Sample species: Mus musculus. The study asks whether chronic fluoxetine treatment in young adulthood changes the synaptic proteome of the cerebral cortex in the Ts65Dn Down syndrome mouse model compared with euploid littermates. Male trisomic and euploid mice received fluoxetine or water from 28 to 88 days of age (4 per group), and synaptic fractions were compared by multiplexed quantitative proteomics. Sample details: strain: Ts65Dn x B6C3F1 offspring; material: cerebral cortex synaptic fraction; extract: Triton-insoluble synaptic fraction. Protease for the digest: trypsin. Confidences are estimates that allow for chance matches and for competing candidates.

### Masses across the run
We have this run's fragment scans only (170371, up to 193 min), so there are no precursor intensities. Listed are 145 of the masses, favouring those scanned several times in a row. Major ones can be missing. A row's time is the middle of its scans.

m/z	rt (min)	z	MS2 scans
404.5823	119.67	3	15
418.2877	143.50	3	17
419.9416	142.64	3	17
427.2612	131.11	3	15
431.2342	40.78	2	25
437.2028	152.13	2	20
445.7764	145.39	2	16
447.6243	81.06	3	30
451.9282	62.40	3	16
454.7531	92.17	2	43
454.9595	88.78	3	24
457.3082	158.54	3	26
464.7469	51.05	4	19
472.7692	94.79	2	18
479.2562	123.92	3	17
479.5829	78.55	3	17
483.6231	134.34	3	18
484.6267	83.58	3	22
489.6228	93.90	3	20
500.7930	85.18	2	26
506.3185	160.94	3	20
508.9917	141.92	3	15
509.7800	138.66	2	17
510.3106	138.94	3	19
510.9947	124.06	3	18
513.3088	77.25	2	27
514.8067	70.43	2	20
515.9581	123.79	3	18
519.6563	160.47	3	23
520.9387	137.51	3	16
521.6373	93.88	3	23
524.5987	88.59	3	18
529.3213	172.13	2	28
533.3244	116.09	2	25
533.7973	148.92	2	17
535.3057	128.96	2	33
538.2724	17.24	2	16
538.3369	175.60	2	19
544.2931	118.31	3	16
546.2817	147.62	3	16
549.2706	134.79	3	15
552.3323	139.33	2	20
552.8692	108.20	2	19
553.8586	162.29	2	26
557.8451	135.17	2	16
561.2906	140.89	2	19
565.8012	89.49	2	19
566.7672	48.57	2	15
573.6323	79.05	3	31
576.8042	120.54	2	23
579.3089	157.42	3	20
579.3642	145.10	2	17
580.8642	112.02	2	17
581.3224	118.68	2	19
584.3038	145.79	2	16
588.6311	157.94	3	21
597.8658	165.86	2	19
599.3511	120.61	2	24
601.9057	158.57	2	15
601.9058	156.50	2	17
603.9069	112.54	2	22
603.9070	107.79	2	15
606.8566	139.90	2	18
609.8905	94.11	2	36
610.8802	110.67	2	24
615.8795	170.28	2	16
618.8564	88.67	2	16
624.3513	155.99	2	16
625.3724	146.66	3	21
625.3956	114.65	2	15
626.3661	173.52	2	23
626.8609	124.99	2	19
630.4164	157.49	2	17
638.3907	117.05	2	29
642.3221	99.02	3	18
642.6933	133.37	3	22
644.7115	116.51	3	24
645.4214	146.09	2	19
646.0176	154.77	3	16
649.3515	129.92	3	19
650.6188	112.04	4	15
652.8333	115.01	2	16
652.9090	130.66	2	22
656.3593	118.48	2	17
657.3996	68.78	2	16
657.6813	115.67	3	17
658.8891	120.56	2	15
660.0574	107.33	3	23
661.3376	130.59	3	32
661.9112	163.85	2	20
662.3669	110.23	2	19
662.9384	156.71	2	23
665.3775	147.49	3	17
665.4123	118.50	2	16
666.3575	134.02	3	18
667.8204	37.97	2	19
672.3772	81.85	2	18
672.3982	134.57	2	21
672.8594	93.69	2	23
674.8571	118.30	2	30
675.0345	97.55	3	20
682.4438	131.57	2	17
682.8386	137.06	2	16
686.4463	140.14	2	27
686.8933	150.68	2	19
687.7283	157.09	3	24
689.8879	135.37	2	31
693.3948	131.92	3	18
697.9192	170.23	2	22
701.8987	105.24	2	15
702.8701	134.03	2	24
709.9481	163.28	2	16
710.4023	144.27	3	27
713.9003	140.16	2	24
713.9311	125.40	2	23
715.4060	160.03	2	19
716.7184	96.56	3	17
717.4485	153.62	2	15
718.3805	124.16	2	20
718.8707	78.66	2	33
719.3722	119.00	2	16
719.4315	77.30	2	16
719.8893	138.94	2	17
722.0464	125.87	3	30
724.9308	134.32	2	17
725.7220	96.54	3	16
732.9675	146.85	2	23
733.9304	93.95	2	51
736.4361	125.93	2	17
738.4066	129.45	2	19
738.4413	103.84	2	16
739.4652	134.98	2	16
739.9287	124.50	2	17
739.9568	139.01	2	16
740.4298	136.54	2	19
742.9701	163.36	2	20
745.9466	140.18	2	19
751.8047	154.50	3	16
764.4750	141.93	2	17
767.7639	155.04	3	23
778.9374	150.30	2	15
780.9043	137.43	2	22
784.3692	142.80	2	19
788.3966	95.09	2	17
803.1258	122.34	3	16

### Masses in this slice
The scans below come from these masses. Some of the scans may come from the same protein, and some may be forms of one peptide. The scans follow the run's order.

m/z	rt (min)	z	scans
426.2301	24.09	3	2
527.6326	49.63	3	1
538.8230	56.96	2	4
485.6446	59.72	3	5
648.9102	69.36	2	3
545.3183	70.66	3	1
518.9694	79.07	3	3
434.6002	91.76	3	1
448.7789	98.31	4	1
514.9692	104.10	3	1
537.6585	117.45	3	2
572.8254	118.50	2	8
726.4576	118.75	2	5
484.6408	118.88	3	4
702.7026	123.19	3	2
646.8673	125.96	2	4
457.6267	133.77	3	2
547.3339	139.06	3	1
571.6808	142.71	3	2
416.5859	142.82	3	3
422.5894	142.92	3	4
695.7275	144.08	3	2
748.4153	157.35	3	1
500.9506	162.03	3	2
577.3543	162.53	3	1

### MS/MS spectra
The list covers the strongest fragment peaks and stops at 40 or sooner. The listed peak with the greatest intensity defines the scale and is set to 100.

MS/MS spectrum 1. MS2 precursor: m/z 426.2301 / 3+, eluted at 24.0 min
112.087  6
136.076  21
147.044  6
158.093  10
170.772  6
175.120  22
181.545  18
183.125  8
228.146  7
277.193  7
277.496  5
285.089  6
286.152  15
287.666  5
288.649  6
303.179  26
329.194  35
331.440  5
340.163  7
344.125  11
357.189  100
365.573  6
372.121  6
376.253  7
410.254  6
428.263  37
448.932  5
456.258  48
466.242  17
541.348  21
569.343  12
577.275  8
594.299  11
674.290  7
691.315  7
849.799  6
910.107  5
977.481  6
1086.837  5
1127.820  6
Peaks accounted for:
ion	m/z
immonium R-NH3	112.087
immonium Y	136.076
y1-NH3	158.093
y1	175.120
b2	228.146
y2-NH3	286.152
y2	303.179
a3	329.194
b3-NH3	340.163
b3	357.189
a4	428.263
b4	456.258
y3	466.242
a5	541.348
b5	569.343
y4-NH3	577.275
y4	594.299
y5-NH3	691.315
Top candidate: RAEVLNQYQR (99%)
Protein: Spectrin alpha chain, erythrocytic 1 (Spta1, P08032)

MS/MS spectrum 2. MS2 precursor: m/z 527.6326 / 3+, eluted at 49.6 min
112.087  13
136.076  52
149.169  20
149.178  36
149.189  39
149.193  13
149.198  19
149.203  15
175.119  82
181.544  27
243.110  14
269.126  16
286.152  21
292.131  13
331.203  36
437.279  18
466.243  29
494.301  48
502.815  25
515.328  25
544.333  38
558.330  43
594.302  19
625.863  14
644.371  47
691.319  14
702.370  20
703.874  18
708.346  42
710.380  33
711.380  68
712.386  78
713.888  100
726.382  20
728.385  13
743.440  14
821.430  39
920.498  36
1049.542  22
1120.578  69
Against scan 1, the neutral mass is about 304.21 Da heavier. Shared peaks include scan 1's y1, y3 and y4.
Peaks accounted for:
ion	m/z
immonium R-NH3	112.087
immonium Y	136.076
y1	175.119
NQ internal	243.110
y2-NH3	286.152
QY internal	292.131
b3++	331.203
b5++	437.279
y3	466.243
b6++	494.301
b2-NH3	515.328
b7++	558.330
y4	594.302
b3-NH3	644.371
y5-NH3	691.319
y5	708.346
b4-NH3	743.440
y6	821.430
y7	920.498
y8	1049.542
y9	1120.578
Top candidate: (tmtpro)-RAEVLNQYQR (99%)
Protein: Spectrin alpha chain, erythrocytic 1 (Spta1, P08032)

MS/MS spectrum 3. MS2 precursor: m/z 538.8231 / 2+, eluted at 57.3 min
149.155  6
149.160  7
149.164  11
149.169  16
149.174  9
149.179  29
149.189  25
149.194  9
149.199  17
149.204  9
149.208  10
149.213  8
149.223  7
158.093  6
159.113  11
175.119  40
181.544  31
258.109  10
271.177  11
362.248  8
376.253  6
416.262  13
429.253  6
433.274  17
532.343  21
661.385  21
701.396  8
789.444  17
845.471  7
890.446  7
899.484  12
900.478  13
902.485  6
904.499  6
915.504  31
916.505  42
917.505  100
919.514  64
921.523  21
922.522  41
Peaks accounted for:
ion	m/z
y1-NH3	158.093
y1	175.119
y2-NH3	271.177
b1	376.253
y3	416.262
b2	433.274
b3	532.343
b4	661.385
y6	701.396
b5	789.444
Top candidate: (tmtpro)-AGVEQLR (98%)
Protein: Phosphatidylglycerophosphatase and protein-tyrosine phosphatase 1 (Ptpmt1, Q66GT5)

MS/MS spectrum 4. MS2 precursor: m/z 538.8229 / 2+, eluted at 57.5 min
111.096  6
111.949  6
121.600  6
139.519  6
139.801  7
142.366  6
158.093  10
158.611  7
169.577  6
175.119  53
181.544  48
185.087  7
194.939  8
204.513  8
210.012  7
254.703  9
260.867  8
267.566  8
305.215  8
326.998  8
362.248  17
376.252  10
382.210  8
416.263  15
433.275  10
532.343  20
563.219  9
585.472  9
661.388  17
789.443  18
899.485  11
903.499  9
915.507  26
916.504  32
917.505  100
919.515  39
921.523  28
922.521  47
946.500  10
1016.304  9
Same precursor as scan 3 and at about the same time. Shared peaks include scan 3's b1, b2, b3, b4, b5, y1 and y3.
Peaks accounted for:
ion	m/z
y1-NH3	158.093
y1	175.119
intact tag	305.215
b1	376.252
y3	416.263
b2	433.275
b3	532.343
b4	661.388
b5	789.443
Top candidate: (tmtpro)-AGVEQLR (98%)
Protein: Phosphatidylglycerophosphatase and protein-tyrosine phosphatase 1 (Ptpmt1, Q66GT5)

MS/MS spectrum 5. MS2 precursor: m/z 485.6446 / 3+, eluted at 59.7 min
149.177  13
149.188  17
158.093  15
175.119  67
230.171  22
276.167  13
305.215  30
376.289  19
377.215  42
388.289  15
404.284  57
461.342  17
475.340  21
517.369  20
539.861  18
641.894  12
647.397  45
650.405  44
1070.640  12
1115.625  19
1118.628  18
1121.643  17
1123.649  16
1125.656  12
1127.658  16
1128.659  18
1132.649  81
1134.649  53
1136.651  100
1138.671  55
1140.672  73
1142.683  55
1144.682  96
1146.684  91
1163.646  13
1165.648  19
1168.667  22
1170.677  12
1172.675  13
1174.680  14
Peaks accounted for:
ion	m/z
y1-NH3	158.093
y1	175.119
y2	276.167
intact tag	305.215
a1	376.289
y3	377.215
b1	404.284
b3++	475.340
b2	517.369
b4++	539.861
Top candidate: (tmtpro)-VIK(tmtpro)ETTR (99%)
Protein: Mitochondrial carrier homolog 2 (Mtch2, Q791V5)

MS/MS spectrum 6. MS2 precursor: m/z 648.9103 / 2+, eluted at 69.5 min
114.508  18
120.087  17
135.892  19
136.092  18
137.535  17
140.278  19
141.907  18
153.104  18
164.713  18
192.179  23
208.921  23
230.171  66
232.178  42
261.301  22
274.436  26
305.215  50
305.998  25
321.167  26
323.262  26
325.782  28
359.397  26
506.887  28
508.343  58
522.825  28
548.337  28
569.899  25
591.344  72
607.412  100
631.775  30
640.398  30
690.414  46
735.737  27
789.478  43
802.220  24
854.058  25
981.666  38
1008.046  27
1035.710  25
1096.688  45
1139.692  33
Peaks accounted for:
ion	m/z
intact tag	305.215
y2	508.343
b2	548.337
y3	607.412
precursor-NH3++	640.398
b4	690.414
b5	789.478
Top candidate: DK(tmtpro)AAVGK(tmtpro) (75%); else anything else (25%)
Protein: Spectrin alpha chain, erythrocytic 1 (Spta1, P08032), if the peptide is right

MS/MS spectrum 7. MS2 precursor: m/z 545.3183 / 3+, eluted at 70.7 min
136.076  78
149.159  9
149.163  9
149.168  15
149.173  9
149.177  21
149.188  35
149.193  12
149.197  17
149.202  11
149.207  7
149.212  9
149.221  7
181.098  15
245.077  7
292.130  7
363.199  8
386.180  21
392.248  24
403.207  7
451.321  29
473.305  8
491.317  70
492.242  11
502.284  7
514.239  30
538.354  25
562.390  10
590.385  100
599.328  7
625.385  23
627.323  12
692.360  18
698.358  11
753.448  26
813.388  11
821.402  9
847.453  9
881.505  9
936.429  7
Peaks accounted for:
ion	m/z
immonium Y	136.076
YQ internal	292.130
b1	392.248
y1	451.321
b2-H2O	473.305
b2	491.317
y2	538.354
a3	562.390
b3	590.385
y3	625.385
b4	753.448
b5	881.505
Top candidate: (tmtpro)-SVVYQQSSK(tmtpro) (99%)
Protein: Ubiquitin carboxyl-terminal hydrolase 10 (Usp10, P52479)

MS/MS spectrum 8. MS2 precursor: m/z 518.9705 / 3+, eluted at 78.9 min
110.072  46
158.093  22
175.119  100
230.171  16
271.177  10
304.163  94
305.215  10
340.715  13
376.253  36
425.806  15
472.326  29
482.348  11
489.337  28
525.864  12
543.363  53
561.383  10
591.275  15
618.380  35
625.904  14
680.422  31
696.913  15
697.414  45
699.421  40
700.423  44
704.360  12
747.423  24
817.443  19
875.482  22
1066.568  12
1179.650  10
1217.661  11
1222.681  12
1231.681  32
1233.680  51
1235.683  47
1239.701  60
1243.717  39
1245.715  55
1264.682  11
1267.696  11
Peaks accounted for:
ion	m/z
immonium H	110.072
y1-NH3	158.093
y1	175.119
y2-NH3	271.177
intact tag	305.215
y6++	340.715
b1	376.253
y4	472.326
b2	489.337
y5	543.363
b3	618.380
y6	680.422
b4	747.423
b5	875.482
y9	1066.568
y10	1179.650
a9	1239.701
b9	1267.696
Top candidate: (tmtpro)-AIEEQHAALLR (99%)
Protein: Spectrin alpha chain, erythrocytic 1 (Spta1, P08032)

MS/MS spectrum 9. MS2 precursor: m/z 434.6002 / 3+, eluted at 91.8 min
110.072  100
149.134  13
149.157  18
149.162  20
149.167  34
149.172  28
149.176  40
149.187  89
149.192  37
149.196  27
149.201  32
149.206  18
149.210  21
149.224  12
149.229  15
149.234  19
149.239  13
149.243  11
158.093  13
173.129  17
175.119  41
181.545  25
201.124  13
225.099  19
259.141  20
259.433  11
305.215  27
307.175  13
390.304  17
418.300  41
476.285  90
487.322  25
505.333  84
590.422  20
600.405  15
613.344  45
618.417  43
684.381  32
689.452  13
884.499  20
Peaks accounted for:
ion	m/z
immonium H	110.072
y1-NH3	158.093
SL-CO internal	173.129
y1	175.119
SL internal	201.124
HS internal	225.099
y2-NH3	259.141
intact tag	305.215
y5++	307.175
a1	390.304
b1	418.300
y4	476.285
b2-H2O	487.322
b2	505.333
a3	590.422
b3-H2O	600.405
y5	613.344
b3	618.417
y6	684.381
b4	689.452
y8	884.499
Top candidate: (tmtpro)-ISLAHSLTR (99%)
Protein: Complement C3 (C3, P01027)

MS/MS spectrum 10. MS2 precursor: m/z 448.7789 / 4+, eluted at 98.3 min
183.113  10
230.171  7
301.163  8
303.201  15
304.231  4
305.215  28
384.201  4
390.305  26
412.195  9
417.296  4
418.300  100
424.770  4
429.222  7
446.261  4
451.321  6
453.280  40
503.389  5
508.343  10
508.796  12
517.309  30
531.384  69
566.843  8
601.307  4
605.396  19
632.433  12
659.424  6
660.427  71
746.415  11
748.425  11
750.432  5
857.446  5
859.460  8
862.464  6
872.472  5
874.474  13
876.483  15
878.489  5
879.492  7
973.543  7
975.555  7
Peaks accounted for:
ion	m/z
GSR internal	301.163
y3++	303.201
intact tag	305.215
a1	390.305
b1	418.300
y5++	424.770
QGSR internal	429.222
y1	451.321
y6++	453.280
a2	503.389
y2	508.343
y7-NH3++	508.796
y7++	517.309
b2	531.384
y8++	566.843
y3	605.396
a3	632.433
b3	660.427
Top candidate: (tmtpro)-LLEVQGSRPGK(tmtpro) (99%)
Protein: Serine/threonine-protein phosphatase PP1-alpha catalytic subunit (Ppp1ca, P62137)

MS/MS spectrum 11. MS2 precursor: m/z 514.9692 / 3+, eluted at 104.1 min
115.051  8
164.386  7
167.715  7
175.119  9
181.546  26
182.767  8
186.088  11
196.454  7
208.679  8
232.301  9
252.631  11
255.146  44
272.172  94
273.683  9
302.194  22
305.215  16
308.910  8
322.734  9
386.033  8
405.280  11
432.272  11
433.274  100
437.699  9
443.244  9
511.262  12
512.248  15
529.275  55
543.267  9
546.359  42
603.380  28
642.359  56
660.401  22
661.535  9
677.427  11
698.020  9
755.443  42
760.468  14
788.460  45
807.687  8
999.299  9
Peaks accounted for:
ion	m/z
GG internal	115.051
y1	175.119
GQ internal	186.088
y2-NH3	255.146
y2	272.172
intact tag	305.215
a1	405.280
b1	433.274
y4-H2O	511.262
y4-NH3	512.248
y4	529.275
b2	546.359
b3	603.380
y5	642.359
b4	660.401
y6	755.443
a5	760.468
b5	788.460
Top candidate: (tmtpro)-QLGGQLIQEPR (99%)
Protein: Netrin receptor UNC5A (Unc5a, Q8K1S4)

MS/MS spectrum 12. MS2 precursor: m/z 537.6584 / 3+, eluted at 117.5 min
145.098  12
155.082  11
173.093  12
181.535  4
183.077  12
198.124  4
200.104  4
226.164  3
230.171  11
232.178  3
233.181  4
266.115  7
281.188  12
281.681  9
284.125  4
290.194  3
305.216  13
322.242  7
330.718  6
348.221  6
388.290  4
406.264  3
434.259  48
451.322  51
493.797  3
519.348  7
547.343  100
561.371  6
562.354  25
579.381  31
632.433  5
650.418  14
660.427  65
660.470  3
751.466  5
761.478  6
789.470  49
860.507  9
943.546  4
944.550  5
Peaks accounted for:
ion	m/z
AT-CO internal	145.098
AT-H2O internal	155.082
AT internal	173.093
AQ internal	200.104
y1++	226.164
y2-NH3++	281.681
y2++	290.194
intact tag	305.216
a1	406.264
b1	434.259
y1	451.322
a2	519.348
b2	547.343
y2-H2O	561.371
y2-NH3	562.354
y2	579.381
a3	632.433
y3	650.418
b3	660.427
y4	751.466
a4	761.478
b4	789.470
b5	860.507
b6-H2O	943.546
Top candidate: (tmtpro)-ELLEATAQK(tmtpro) (99%)
Protein: Spectrin alpha chain, erythrocytic 1 (Spta1, P08032)

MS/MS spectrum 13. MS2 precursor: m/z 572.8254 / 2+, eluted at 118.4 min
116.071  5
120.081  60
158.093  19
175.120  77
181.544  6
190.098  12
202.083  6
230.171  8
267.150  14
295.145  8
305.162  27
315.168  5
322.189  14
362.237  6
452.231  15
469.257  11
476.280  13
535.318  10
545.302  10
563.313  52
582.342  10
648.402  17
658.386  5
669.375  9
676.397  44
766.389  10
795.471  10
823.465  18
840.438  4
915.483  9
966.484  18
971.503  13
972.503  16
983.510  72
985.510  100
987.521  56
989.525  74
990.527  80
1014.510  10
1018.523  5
Peaks accounted for:
ion	m/z
immonium F	120.081
y1-NH3	158.093
y1	175.120
NS internal	202.083
FF-CO internal	267.150
FF internal	295.145
y2-NH3	305.162
NSL internal	315.168
y2	322.189
b1	362.237
y3-NH3	452.231
y3	469.257
b2	476.280
a3	535.318
b3-H2O	545.302
b3	563.313
y4	582.342
a4	648.402
b4-H2O	658.386
y5	669.375
b4	676.397
y6-NH3	766.389
a5	795.471
b5	823.465
Top candidate: (tmtpro)-GNSLFFR (99%)
Protein: Mitochondrial carrier homolog 2 (Mtch2, Q791V5)

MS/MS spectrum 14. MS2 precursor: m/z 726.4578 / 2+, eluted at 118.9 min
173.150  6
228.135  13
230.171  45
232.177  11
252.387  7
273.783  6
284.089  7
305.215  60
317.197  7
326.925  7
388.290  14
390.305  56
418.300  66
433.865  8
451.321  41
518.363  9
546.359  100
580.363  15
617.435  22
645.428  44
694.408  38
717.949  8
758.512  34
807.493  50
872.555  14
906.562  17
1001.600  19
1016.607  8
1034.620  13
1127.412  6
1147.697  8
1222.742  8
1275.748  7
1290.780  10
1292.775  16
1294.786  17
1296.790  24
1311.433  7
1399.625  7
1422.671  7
Peaks accounted for:
ion	m/z
QV internal	228.135
intact tag	305.215
a1	390.305
b1	418.300
y1	451.321
a2	518.363
b2	546.359
y2	580.363
a3	617.435
b3	645.428
y3	694.408
precursor-NH3++	717.949
b4	758.512
y4	807.493
b5	872.555
y5	906.562
b6	1001.600
y6-H2O	1016.607
y6	1034.620
Top candidate: (tmtpro)-IQVLNEK(tmtpro) (99%)
Protein: Spectrin alpha chain, erythrocytic 1 (Spta1, P08032)

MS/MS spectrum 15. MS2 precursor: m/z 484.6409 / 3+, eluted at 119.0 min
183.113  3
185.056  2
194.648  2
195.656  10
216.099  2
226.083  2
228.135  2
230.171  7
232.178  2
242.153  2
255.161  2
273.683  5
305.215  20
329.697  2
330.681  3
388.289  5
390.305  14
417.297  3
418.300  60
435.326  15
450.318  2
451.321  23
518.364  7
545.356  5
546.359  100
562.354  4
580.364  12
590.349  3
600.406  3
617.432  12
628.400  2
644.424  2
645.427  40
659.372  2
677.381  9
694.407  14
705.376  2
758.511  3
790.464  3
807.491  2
The same neutral mass as scan 14, in a different charge state and at about the same time. The peaks in common include scan 14's b1, b2, b3, b4, y1, y2, y3 and y4.
Peaks accounted for:
ion	m/z
QV internal	228.135
intact tag	305.215
a1	390.305
b1	418.300
y1	451.321
a2	518.364
b2	546.359
y2-H2O	562.354
y2	580.364
a3	617.432
b3-NH3	628.400
b3	645.427
y3-NH3	677.381
y3	694.407
b4	758.511
y4-NH3	790.464
y4	807.491
Top candidate: (tmtpro)-IQVLNEK(tmtpro) (99%)
Protein: Spectrin alpha chain, erythrocytic 1 (Spta1, P08032)

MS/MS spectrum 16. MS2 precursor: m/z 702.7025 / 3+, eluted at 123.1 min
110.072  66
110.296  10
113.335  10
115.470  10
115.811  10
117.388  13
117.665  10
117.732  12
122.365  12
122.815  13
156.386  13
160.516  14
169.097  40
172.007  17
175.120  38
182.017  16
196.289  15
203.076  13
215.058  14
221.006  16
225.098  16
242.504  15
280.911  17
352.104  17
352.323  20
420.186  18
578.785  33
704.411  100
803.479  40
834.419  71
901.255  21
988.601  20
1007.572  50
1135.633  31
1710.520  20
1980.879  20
Peaks accounted for:
ion	m/z
immonium H	110.072
PA internal	169.097
y1	175.120
b8++	578.785
y6	704.411
y7	803.479
b5	834.419
y9	1007.572
y10	1135.633
Top candidate: (tmtpro)-VEADDHQGFVPAVYVR (90%)
Protein: Spectrin alpha chain, erythrocytic 1 (Spta1, P08032)

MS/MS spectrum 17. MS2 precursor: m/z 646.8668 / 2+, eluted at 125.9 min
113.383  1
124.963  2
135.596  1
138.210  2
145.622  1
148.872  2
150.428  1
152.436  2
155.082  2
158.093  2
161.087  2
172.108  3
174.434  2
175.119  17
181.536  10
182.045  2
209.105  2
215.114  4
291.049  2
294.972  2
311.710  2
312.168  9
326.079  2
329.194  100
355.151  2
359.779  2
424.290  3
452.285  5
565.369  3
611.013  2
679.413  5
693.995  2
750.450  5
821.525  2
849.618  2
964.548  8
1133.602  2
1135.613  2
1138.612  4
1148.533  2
Peaks accounted for:
ion	m/z
PG internal	155.082
y1-NH3	158.093
y1	175.119
y2-NH3	215.114
y3-NH3	312.168
y3	329.194
a1	424.290
b1	452.285
b2	565.369
b3	679.413
b4	750.450
b6	964.548
Top candidate: (tmtpro)-FLNAVDPGR (99%)
Protein: Spectrin alpha chain, erythrocytic 1 (Spta1, P08032)

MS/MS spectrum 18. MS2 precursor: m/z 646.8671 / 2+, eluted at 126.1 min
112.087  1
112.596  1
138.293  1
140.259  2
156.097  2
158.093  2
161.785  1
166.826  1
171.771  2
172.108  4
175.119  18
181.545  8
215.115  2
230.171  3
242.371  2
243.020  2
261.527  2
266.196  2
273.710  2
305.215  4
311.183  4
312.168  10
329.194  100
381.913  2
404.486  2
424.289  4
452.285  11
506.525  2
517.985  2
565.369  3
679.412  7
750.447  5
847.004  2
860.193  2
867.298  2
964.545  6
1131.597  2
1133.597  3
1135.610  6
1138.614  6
Same precursor as scan 17 and at about the same time. Recurring here: that scan's b1, b2, b3, b4, b6, y1 and y3.
Peaks accounted for:
ion	m/z
immonium R-NH3	112.087
y1-NH3	158.093
y1	175.119
y2-NH3	215.115
intact tag	305.215
y3-H2O	311.183
y3-NH3	312.168
y3	329.194
a1	424.289
b1	452.285
b2	565.369
b3	679.412
b4	750.447
b6	964.545
Top candidate: (tmtpro)-FLNAVDPGR (99%)
Protein: Spectrin alpha chain, erythrocytic 1 (Spta1, P08032)

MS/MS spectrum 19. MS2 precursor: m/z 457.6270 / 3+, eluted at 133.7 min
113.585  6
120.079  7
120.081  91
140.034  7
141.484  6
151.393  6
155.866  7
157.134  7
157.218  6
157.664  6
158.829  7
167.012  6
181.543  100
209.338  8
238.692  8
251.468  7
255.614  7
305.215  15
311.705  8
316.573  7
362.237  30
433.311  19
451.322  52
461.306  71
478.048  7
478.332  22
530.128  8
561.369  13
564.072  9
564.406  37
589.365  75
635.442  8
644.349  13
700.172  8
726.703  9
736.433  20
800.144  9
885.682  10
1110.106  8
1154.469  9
Peaks accounted for:
ion	m/z
immonium F	120.081
intact tag	305.215
b1	362.237
a2	433.311
y1	451.322
b2	461.306
a3	561.369
y2	564.406
b3	589.365
y3	635.442
b4	736.433
Top candidate: (tmtpro)-GVQFALK(tmtpro) (99%)
Protein: Phosphatidylglycerophosphatase and protein-tyrosine phosphatase 1 (Ptpmt1, Q66GT5)

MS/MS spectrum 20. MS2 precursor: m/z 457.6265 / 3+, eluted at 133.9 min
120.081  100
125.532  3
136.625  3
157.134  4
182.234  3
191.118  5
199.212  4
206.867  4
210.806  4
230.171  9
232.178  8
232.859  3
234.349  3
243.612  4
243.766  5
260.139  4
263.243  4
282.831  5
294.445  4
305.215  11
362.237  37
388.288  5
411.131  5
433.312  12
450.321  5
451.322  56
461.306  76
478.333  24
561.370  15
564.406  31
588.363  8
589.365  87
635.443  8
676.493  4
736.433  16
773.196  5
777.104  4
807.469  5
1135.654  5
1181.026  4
Same precursor as scan 19 and at about the same time. The peaks in common include scan 19's b1, b2, b3, b4, y1, y2 and y3.
Peaks accounted for:
ion	m/z
immonium F	120.081
intact tag	305.215
b1	362.237
a2	433.312
y1	451.322
b2	461.306
a3	561.370
y2	564.406
b3	589.365
y3	635.443
b4	736.433
b5	807.469
Top candidate: (tmtpro)-GVQFALK(tmtpro) (99%)
Protein: Phosphatidylglycerophosphatase and protein-tyrosine phosphatase 1 (Ptpmt1, Q66GT5)

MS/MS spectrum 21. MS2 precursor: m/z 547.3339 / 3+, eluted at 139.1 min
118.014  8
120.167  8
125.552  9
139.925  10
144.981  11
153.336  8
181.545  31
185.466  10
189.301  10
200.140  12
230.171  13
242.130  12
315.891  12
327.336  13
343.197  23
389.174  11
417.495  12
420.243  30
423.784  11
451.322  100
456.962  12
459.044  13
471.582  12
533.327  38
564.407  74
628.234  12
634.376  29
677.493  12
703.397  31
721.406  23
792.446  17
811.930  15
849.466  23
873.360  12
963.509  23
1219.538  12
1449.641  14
Peaks accounted for:
ion	m/z
b1	420.243
y1	451.322
b2	533.327
y2	564.407
b3	634.376
y3	677.493
b4-H2O	703.397
b4	721.406
b5	792.446
b6	849.466
b7	963.509
Top candidate: (tmtpro)-DLTSAGNLLK(tmtpro) (99%)
Protein: Spectrin alpha chain, erythrocytic 1 (Spta1, P08032)

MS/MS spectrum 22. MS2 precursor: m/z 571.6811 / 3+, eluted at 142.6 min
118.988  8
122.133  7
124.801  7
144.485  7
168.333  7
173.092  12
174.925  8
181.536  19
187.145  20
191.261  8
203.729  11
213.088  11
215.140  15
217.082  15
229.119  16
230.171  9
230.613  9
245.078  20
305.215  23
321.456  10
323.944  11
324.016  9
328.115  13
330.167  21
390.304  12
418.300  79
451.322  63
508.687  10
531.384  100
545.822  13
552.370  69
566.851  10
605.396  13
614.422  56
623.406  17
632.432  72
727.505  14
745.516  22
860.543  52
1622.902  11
Peaks accounted for:
ion	m/z
TA internal	173.092
IT-CO internal	187.145
IT internal	215.140
DE-CO internal	217.082
LD internal	229.119
DE internal	245.078
intact tag	305.215
TLD internal	330.167
a1	390.304
b1	418.300
y1	451.322
b2	531.384
y2	552.370
y3-H2O	605.396
b3-H2O	614.422
y3	623.406
b3	632.432
b4-H2O	727.505
b4	745.516
b5	860.543
Top candidate: (tmtpro)-IITLDETATK(tmtpro) (99%)
Protein: Spectrin alpha chain, erythrocytic 1 (Spta1, P08032)

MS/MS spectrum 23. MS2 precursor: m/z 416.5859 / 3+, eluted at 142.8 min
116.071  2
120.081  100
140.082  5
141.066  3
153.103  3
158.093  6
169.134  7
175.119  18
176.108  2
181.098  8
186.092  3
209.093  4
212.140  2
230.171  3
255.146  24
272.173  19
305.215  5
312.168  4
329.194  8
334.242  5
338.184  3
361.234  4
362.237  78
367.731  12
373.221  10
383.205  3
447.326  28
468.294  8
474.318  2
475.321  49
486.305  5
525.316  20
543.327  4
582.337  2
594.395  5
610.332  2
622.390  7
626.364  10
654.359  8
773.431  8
Peaks accounted for: no ion series assigned
Top candidate: no peptide assigned

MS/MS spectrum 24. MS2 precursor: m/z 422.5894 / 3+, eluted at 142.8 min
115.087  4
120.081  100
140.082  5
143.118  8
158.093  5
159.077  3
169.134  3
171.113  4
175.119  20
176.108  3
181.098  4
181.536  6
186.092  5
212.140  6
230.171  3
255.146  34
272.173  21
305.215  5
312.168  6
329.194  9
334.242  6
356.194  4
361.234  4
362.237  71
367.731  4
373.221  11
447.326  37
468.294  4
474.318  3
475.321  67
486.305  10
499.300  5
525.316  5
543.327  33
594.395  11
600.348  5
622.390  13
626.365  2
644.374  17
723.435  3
Peaks accounted for:
ion	m/z
immonium F	120.081
GL-CO internal	143.118
y1-NH3	158.093
TG internal	159.077
GL internal	171.113
y1	175.119
y2-NH3	255.146
y2	272.173
intact tag	305.215
a1	334.242
y3-NH3	356.194
b1	362.237
y3	373.221
a2	447.326
y4-H2O	468.294
b2	475.321
y4	486.305
y5-H2O	525.316
y5	543.327
a3	594.395
b3	622.390
y6-H2O	626.365
y6	644.374
b4	723.435
Top candidate: (tmtpro)-GLFTGLTPR (99%)
Protein: Mitochondrial carrier homolog 2 (Mtch2, Q791V5)

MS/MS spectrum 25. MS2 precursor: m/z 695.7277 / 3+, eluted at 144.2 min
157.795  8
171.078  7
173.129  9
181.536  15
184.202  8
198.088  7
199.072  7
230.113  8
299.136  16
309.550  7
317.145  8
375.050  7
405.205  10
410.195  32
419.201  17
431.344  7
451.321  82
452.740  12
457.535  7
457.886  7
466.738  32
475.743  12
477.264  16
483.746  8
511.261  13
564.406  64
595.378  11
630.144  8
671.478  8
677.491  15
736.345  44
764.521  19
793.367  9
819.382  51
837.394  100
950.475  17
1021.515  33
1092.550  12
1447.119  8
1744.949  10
Peaks accounted for:
ion	m/z
TQ internal	230.113
TQS-H2O internal	299.136
TQS internal	317.145
y1	451.321
b2	477.264
y2	564.406
y3	677.491
b5	736.345
y4	764.521
b6-H2O	819.382
b6	837.394
b7	950.475
b8	1021.515
b9	1092.550
Top candidate: (tmtpro)-GDSGDTLAATQSLLK(tmtpro) (99%)
Protein: Spectrin alpha chain, erythrocytic 1 (Spta1, P08032)

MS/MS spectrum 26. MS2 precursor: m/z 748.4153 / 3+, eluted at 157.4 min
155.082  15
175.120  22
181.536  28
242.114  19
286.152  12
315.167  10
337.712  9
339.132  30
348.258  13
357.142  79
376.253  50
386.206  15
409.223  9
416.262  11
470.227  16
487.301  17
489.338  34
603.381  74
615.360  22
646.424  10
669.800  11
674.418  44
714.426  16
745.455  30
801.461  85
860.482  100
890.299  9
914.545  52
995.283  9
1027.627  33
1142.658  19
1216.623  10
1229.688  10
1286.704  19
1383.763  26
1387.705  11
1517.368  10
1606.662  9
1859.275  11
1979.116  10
Peaks accounted for:
ion	m/z
PG internal	155.082
y1	175.120
PGS internal	242.114
y2-NH3	286.152
SVQ internal	315.167
a1	348.258
DPGS internal	357.142
b1	376.253
SVQA internal	386.206
y3	416.262
PGSDL internal	470.227
y4	487.301
b2	489.338
b3	603.381
y5	615.360
a4	646.424
b4	674.418
y6	714.426
b5	745.455
y7	801.461
b6	860.482
y8	914.545
y9	1027.627
y10	1142.658
b10	1216.623
y11	1229.688
y12	1286.704
y13	1383.763
Top candidate: (tmtpro)-ALNAADPGSDLLSVQALQR (99%)
Protein: Spectrin alpha chain, erythrocytic 1 (Spta1, P08032)

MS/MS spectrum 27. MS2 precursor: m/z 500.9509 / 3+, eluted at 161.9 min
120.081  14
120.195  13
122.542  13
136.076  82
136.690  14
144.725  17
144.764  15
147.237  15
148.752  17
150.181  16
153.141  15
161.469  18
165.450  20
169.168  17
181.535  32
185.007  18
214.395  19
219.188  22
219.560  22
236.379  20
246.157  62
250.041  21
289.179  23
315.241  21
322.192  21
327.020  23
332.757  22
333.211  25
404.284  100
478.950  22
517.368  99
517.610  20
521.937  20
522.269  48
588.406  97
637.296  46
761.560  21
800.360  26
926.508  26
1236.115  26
Peaks accounted for:
ion	m/z
immonium F	120.081
immonium Y	136.076
y2	246.157
b1	404.284
b2	517.368
y4	522.269
b3	588.406
y5	637.296
y6	800.360
Top candidate: (tmtpro)-VIALYDFEAR (99%)
Protein: Spectrin alpha chain, erythrocytic 1 (Spta1, P08032)

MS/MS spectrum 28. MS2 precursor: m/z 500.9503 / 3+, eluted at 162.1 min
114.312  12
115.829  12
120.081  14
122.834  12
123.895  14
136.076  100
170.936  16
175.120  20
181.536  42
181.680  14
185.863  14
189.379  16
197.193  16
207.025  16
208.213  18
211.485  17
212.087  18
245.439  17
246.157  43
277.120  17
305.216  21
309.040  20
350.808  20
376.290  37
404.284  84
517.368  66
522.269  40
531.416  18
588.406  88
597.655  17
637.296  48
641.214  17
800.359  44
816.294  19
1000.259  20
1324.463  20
The same precursor as scan 27 and at about the same time. Shared peaks include scan 27's b1, b2, b3, y2, y4, y5 and y6.
Peaks accounted for:
ion	m/z
immonium F	120.081
immonium Y	136.076
y1	175.120
y2	246.157
FE internal	277.120
intact tag	305.216
a1	376.290
b1	404.284
b2	517.368
y4	522.269
b3	588.406
y5	637.296
y6	800.359
Top candidate: (tmtpro)-VIALYDFEAR (99%)
Protein: Spectrin alpha chain, erythrocytic 1 (Spta1, P08032)

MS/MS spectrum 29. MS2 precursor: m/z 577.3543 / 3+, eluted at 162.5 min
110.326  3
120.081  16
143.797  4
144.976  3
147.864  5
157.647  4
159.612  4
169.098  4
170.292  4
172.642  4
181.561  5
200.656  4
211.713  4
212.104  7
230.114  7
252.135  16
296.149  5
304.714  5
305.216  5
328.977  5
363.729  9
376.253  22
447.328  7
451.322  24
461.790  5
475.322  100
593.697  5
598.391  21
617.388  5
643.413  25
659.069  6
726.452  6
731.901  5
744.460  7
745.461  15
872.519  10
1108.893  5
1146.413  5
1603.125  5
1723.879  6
Peaks accounted for:
ion	m/z
immonium F	120.081
PA internal	169.098
TQ-H2O internal	212.104
TQ internal	230.114
intact tag	305.216
b1	376.253
a2	447.328
y1	451.322
b2	475.322
y2	598.391
b4	643.413
b5-H2O	726.452
b5	744.460
y3	745.461
b6	872.519
Top candidate: (tmtpro)-AVPATQIFFK(tmtpro) (99%)
Protein: Netrin receptor UNC5A (Unc5a, Q8K1S4)

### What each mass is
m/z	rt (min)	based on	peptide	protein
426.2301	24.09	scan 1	RAEVLNQYQR	Spta1
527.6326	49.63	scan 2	(tmtpro)-RAEVLNQYQR	Spta1
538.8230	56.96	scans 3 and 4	(tmtpro)-AGVEQLR	Ptpmt1
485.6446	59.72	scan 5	(tmtpro)-VIK(tmtpro)ETTR	Mtch2
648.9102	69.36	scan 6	DK(tmtpro)AAVGK(tmtpro) (uncertain)	Spta1, if the peptide is right
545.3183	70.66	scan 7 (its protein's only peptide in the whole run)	(tmtpro)-SVVYQQSSK(tmtpro)	Usp10 (rests on one peptide)
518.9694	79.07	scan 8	(tmtpro)-AIEEQHAALLR	Spta1
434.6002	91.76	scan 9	(tmtpro)-ISLAHSLTR	C3
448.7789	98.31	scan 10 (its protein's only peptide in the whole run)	(tmtpro)-LLEVQGSRPGK(tmtpro)	Ppp1ca (rests on one peptide)
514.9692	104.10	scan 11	(tmtpro)-QLGGQLIQEPR	Unc5a
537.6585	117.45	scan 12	(tmtpro)-ELLEATAQK(tmtpro)	Spta1
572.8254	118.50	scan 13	(tmtpro)-GNSLFFR	Mtch2
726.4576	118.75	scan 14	(tmtpro)-IQVLNEK(tmtpro)	Spta1
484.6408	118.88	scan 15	(tmtpro)-IQVLNEK(tmtpro)	Spta1
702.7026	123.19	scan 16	(tmtpro)-VEADDHQGFVPAVYVR	Spta1
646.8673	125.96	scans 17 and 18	(tmtpro)-FLNAVDPGR	Spta1
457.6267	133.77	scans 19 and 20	(tmtpro)-GVQFALK(tmtpro)	Ptpmt1
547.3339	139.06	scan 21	(tmtpro)-DLTSAGNLLK(tmtpro)	Spta1
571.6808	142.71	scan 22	(tmtpro)-IITLDETATK(tmtpro)	Spta1
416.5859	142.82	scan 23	not assigned	-
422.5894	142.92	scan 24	(tmtpro)-GLFTGLTPR	Mtch2
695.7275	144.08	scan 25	(tmtpro)-GDSGDTLAATQSLLK(tmtpro)	Spta1
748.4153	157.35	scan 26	(tmtpro)-ALNAADPGSDLLSVQALQR	Spta1
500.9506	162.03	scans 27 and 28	(tmtpro)-VIALYDFEAR	Spta1
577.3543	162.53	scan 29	(tmtpro)-AVPATQIFFK(tmtpro)	Unc5a

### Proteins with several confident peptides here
- Scans 1, 2, 8, 12, 14, 15, 16, 17, 18, 21, 22, 25, 26, 27 and 28: 11 peptides of Spectrin alpha chain, erythrocytic 1 (Spta1, P08032). These scans cover residues 27-36, 530-539, 669-677, 980-989, 1015-1030, 1203-1221, 1636-1645, 1843-1857, 1899-1905, 2001-2011 and 2318-2326 of its 2415 residues. Scan 6 may belong here too.
- Scans 3, 4, 19 and 20: 2 peptides of Phosphatidylglycerophosphatase and protein-tyrosine phosphatase 1 (Ptpmt1, Q66GT5). These scans cover residues 90-96 and 114-120 of its 193 residues.
- Scans 5, 13 and 24: 3 peptides of Mitochondrial carrier homolog 2 (Mtch2, Q791V5). These scans cover residues 69-77, 120-126 and 281-287 of its 303 residues.
- Scans 11 and 29: 2 peptides of Netrin receptor UNC5A (Unc5a, Q8K1S4). These scans cover residues 67-76 and 687-697 of its 898 residues.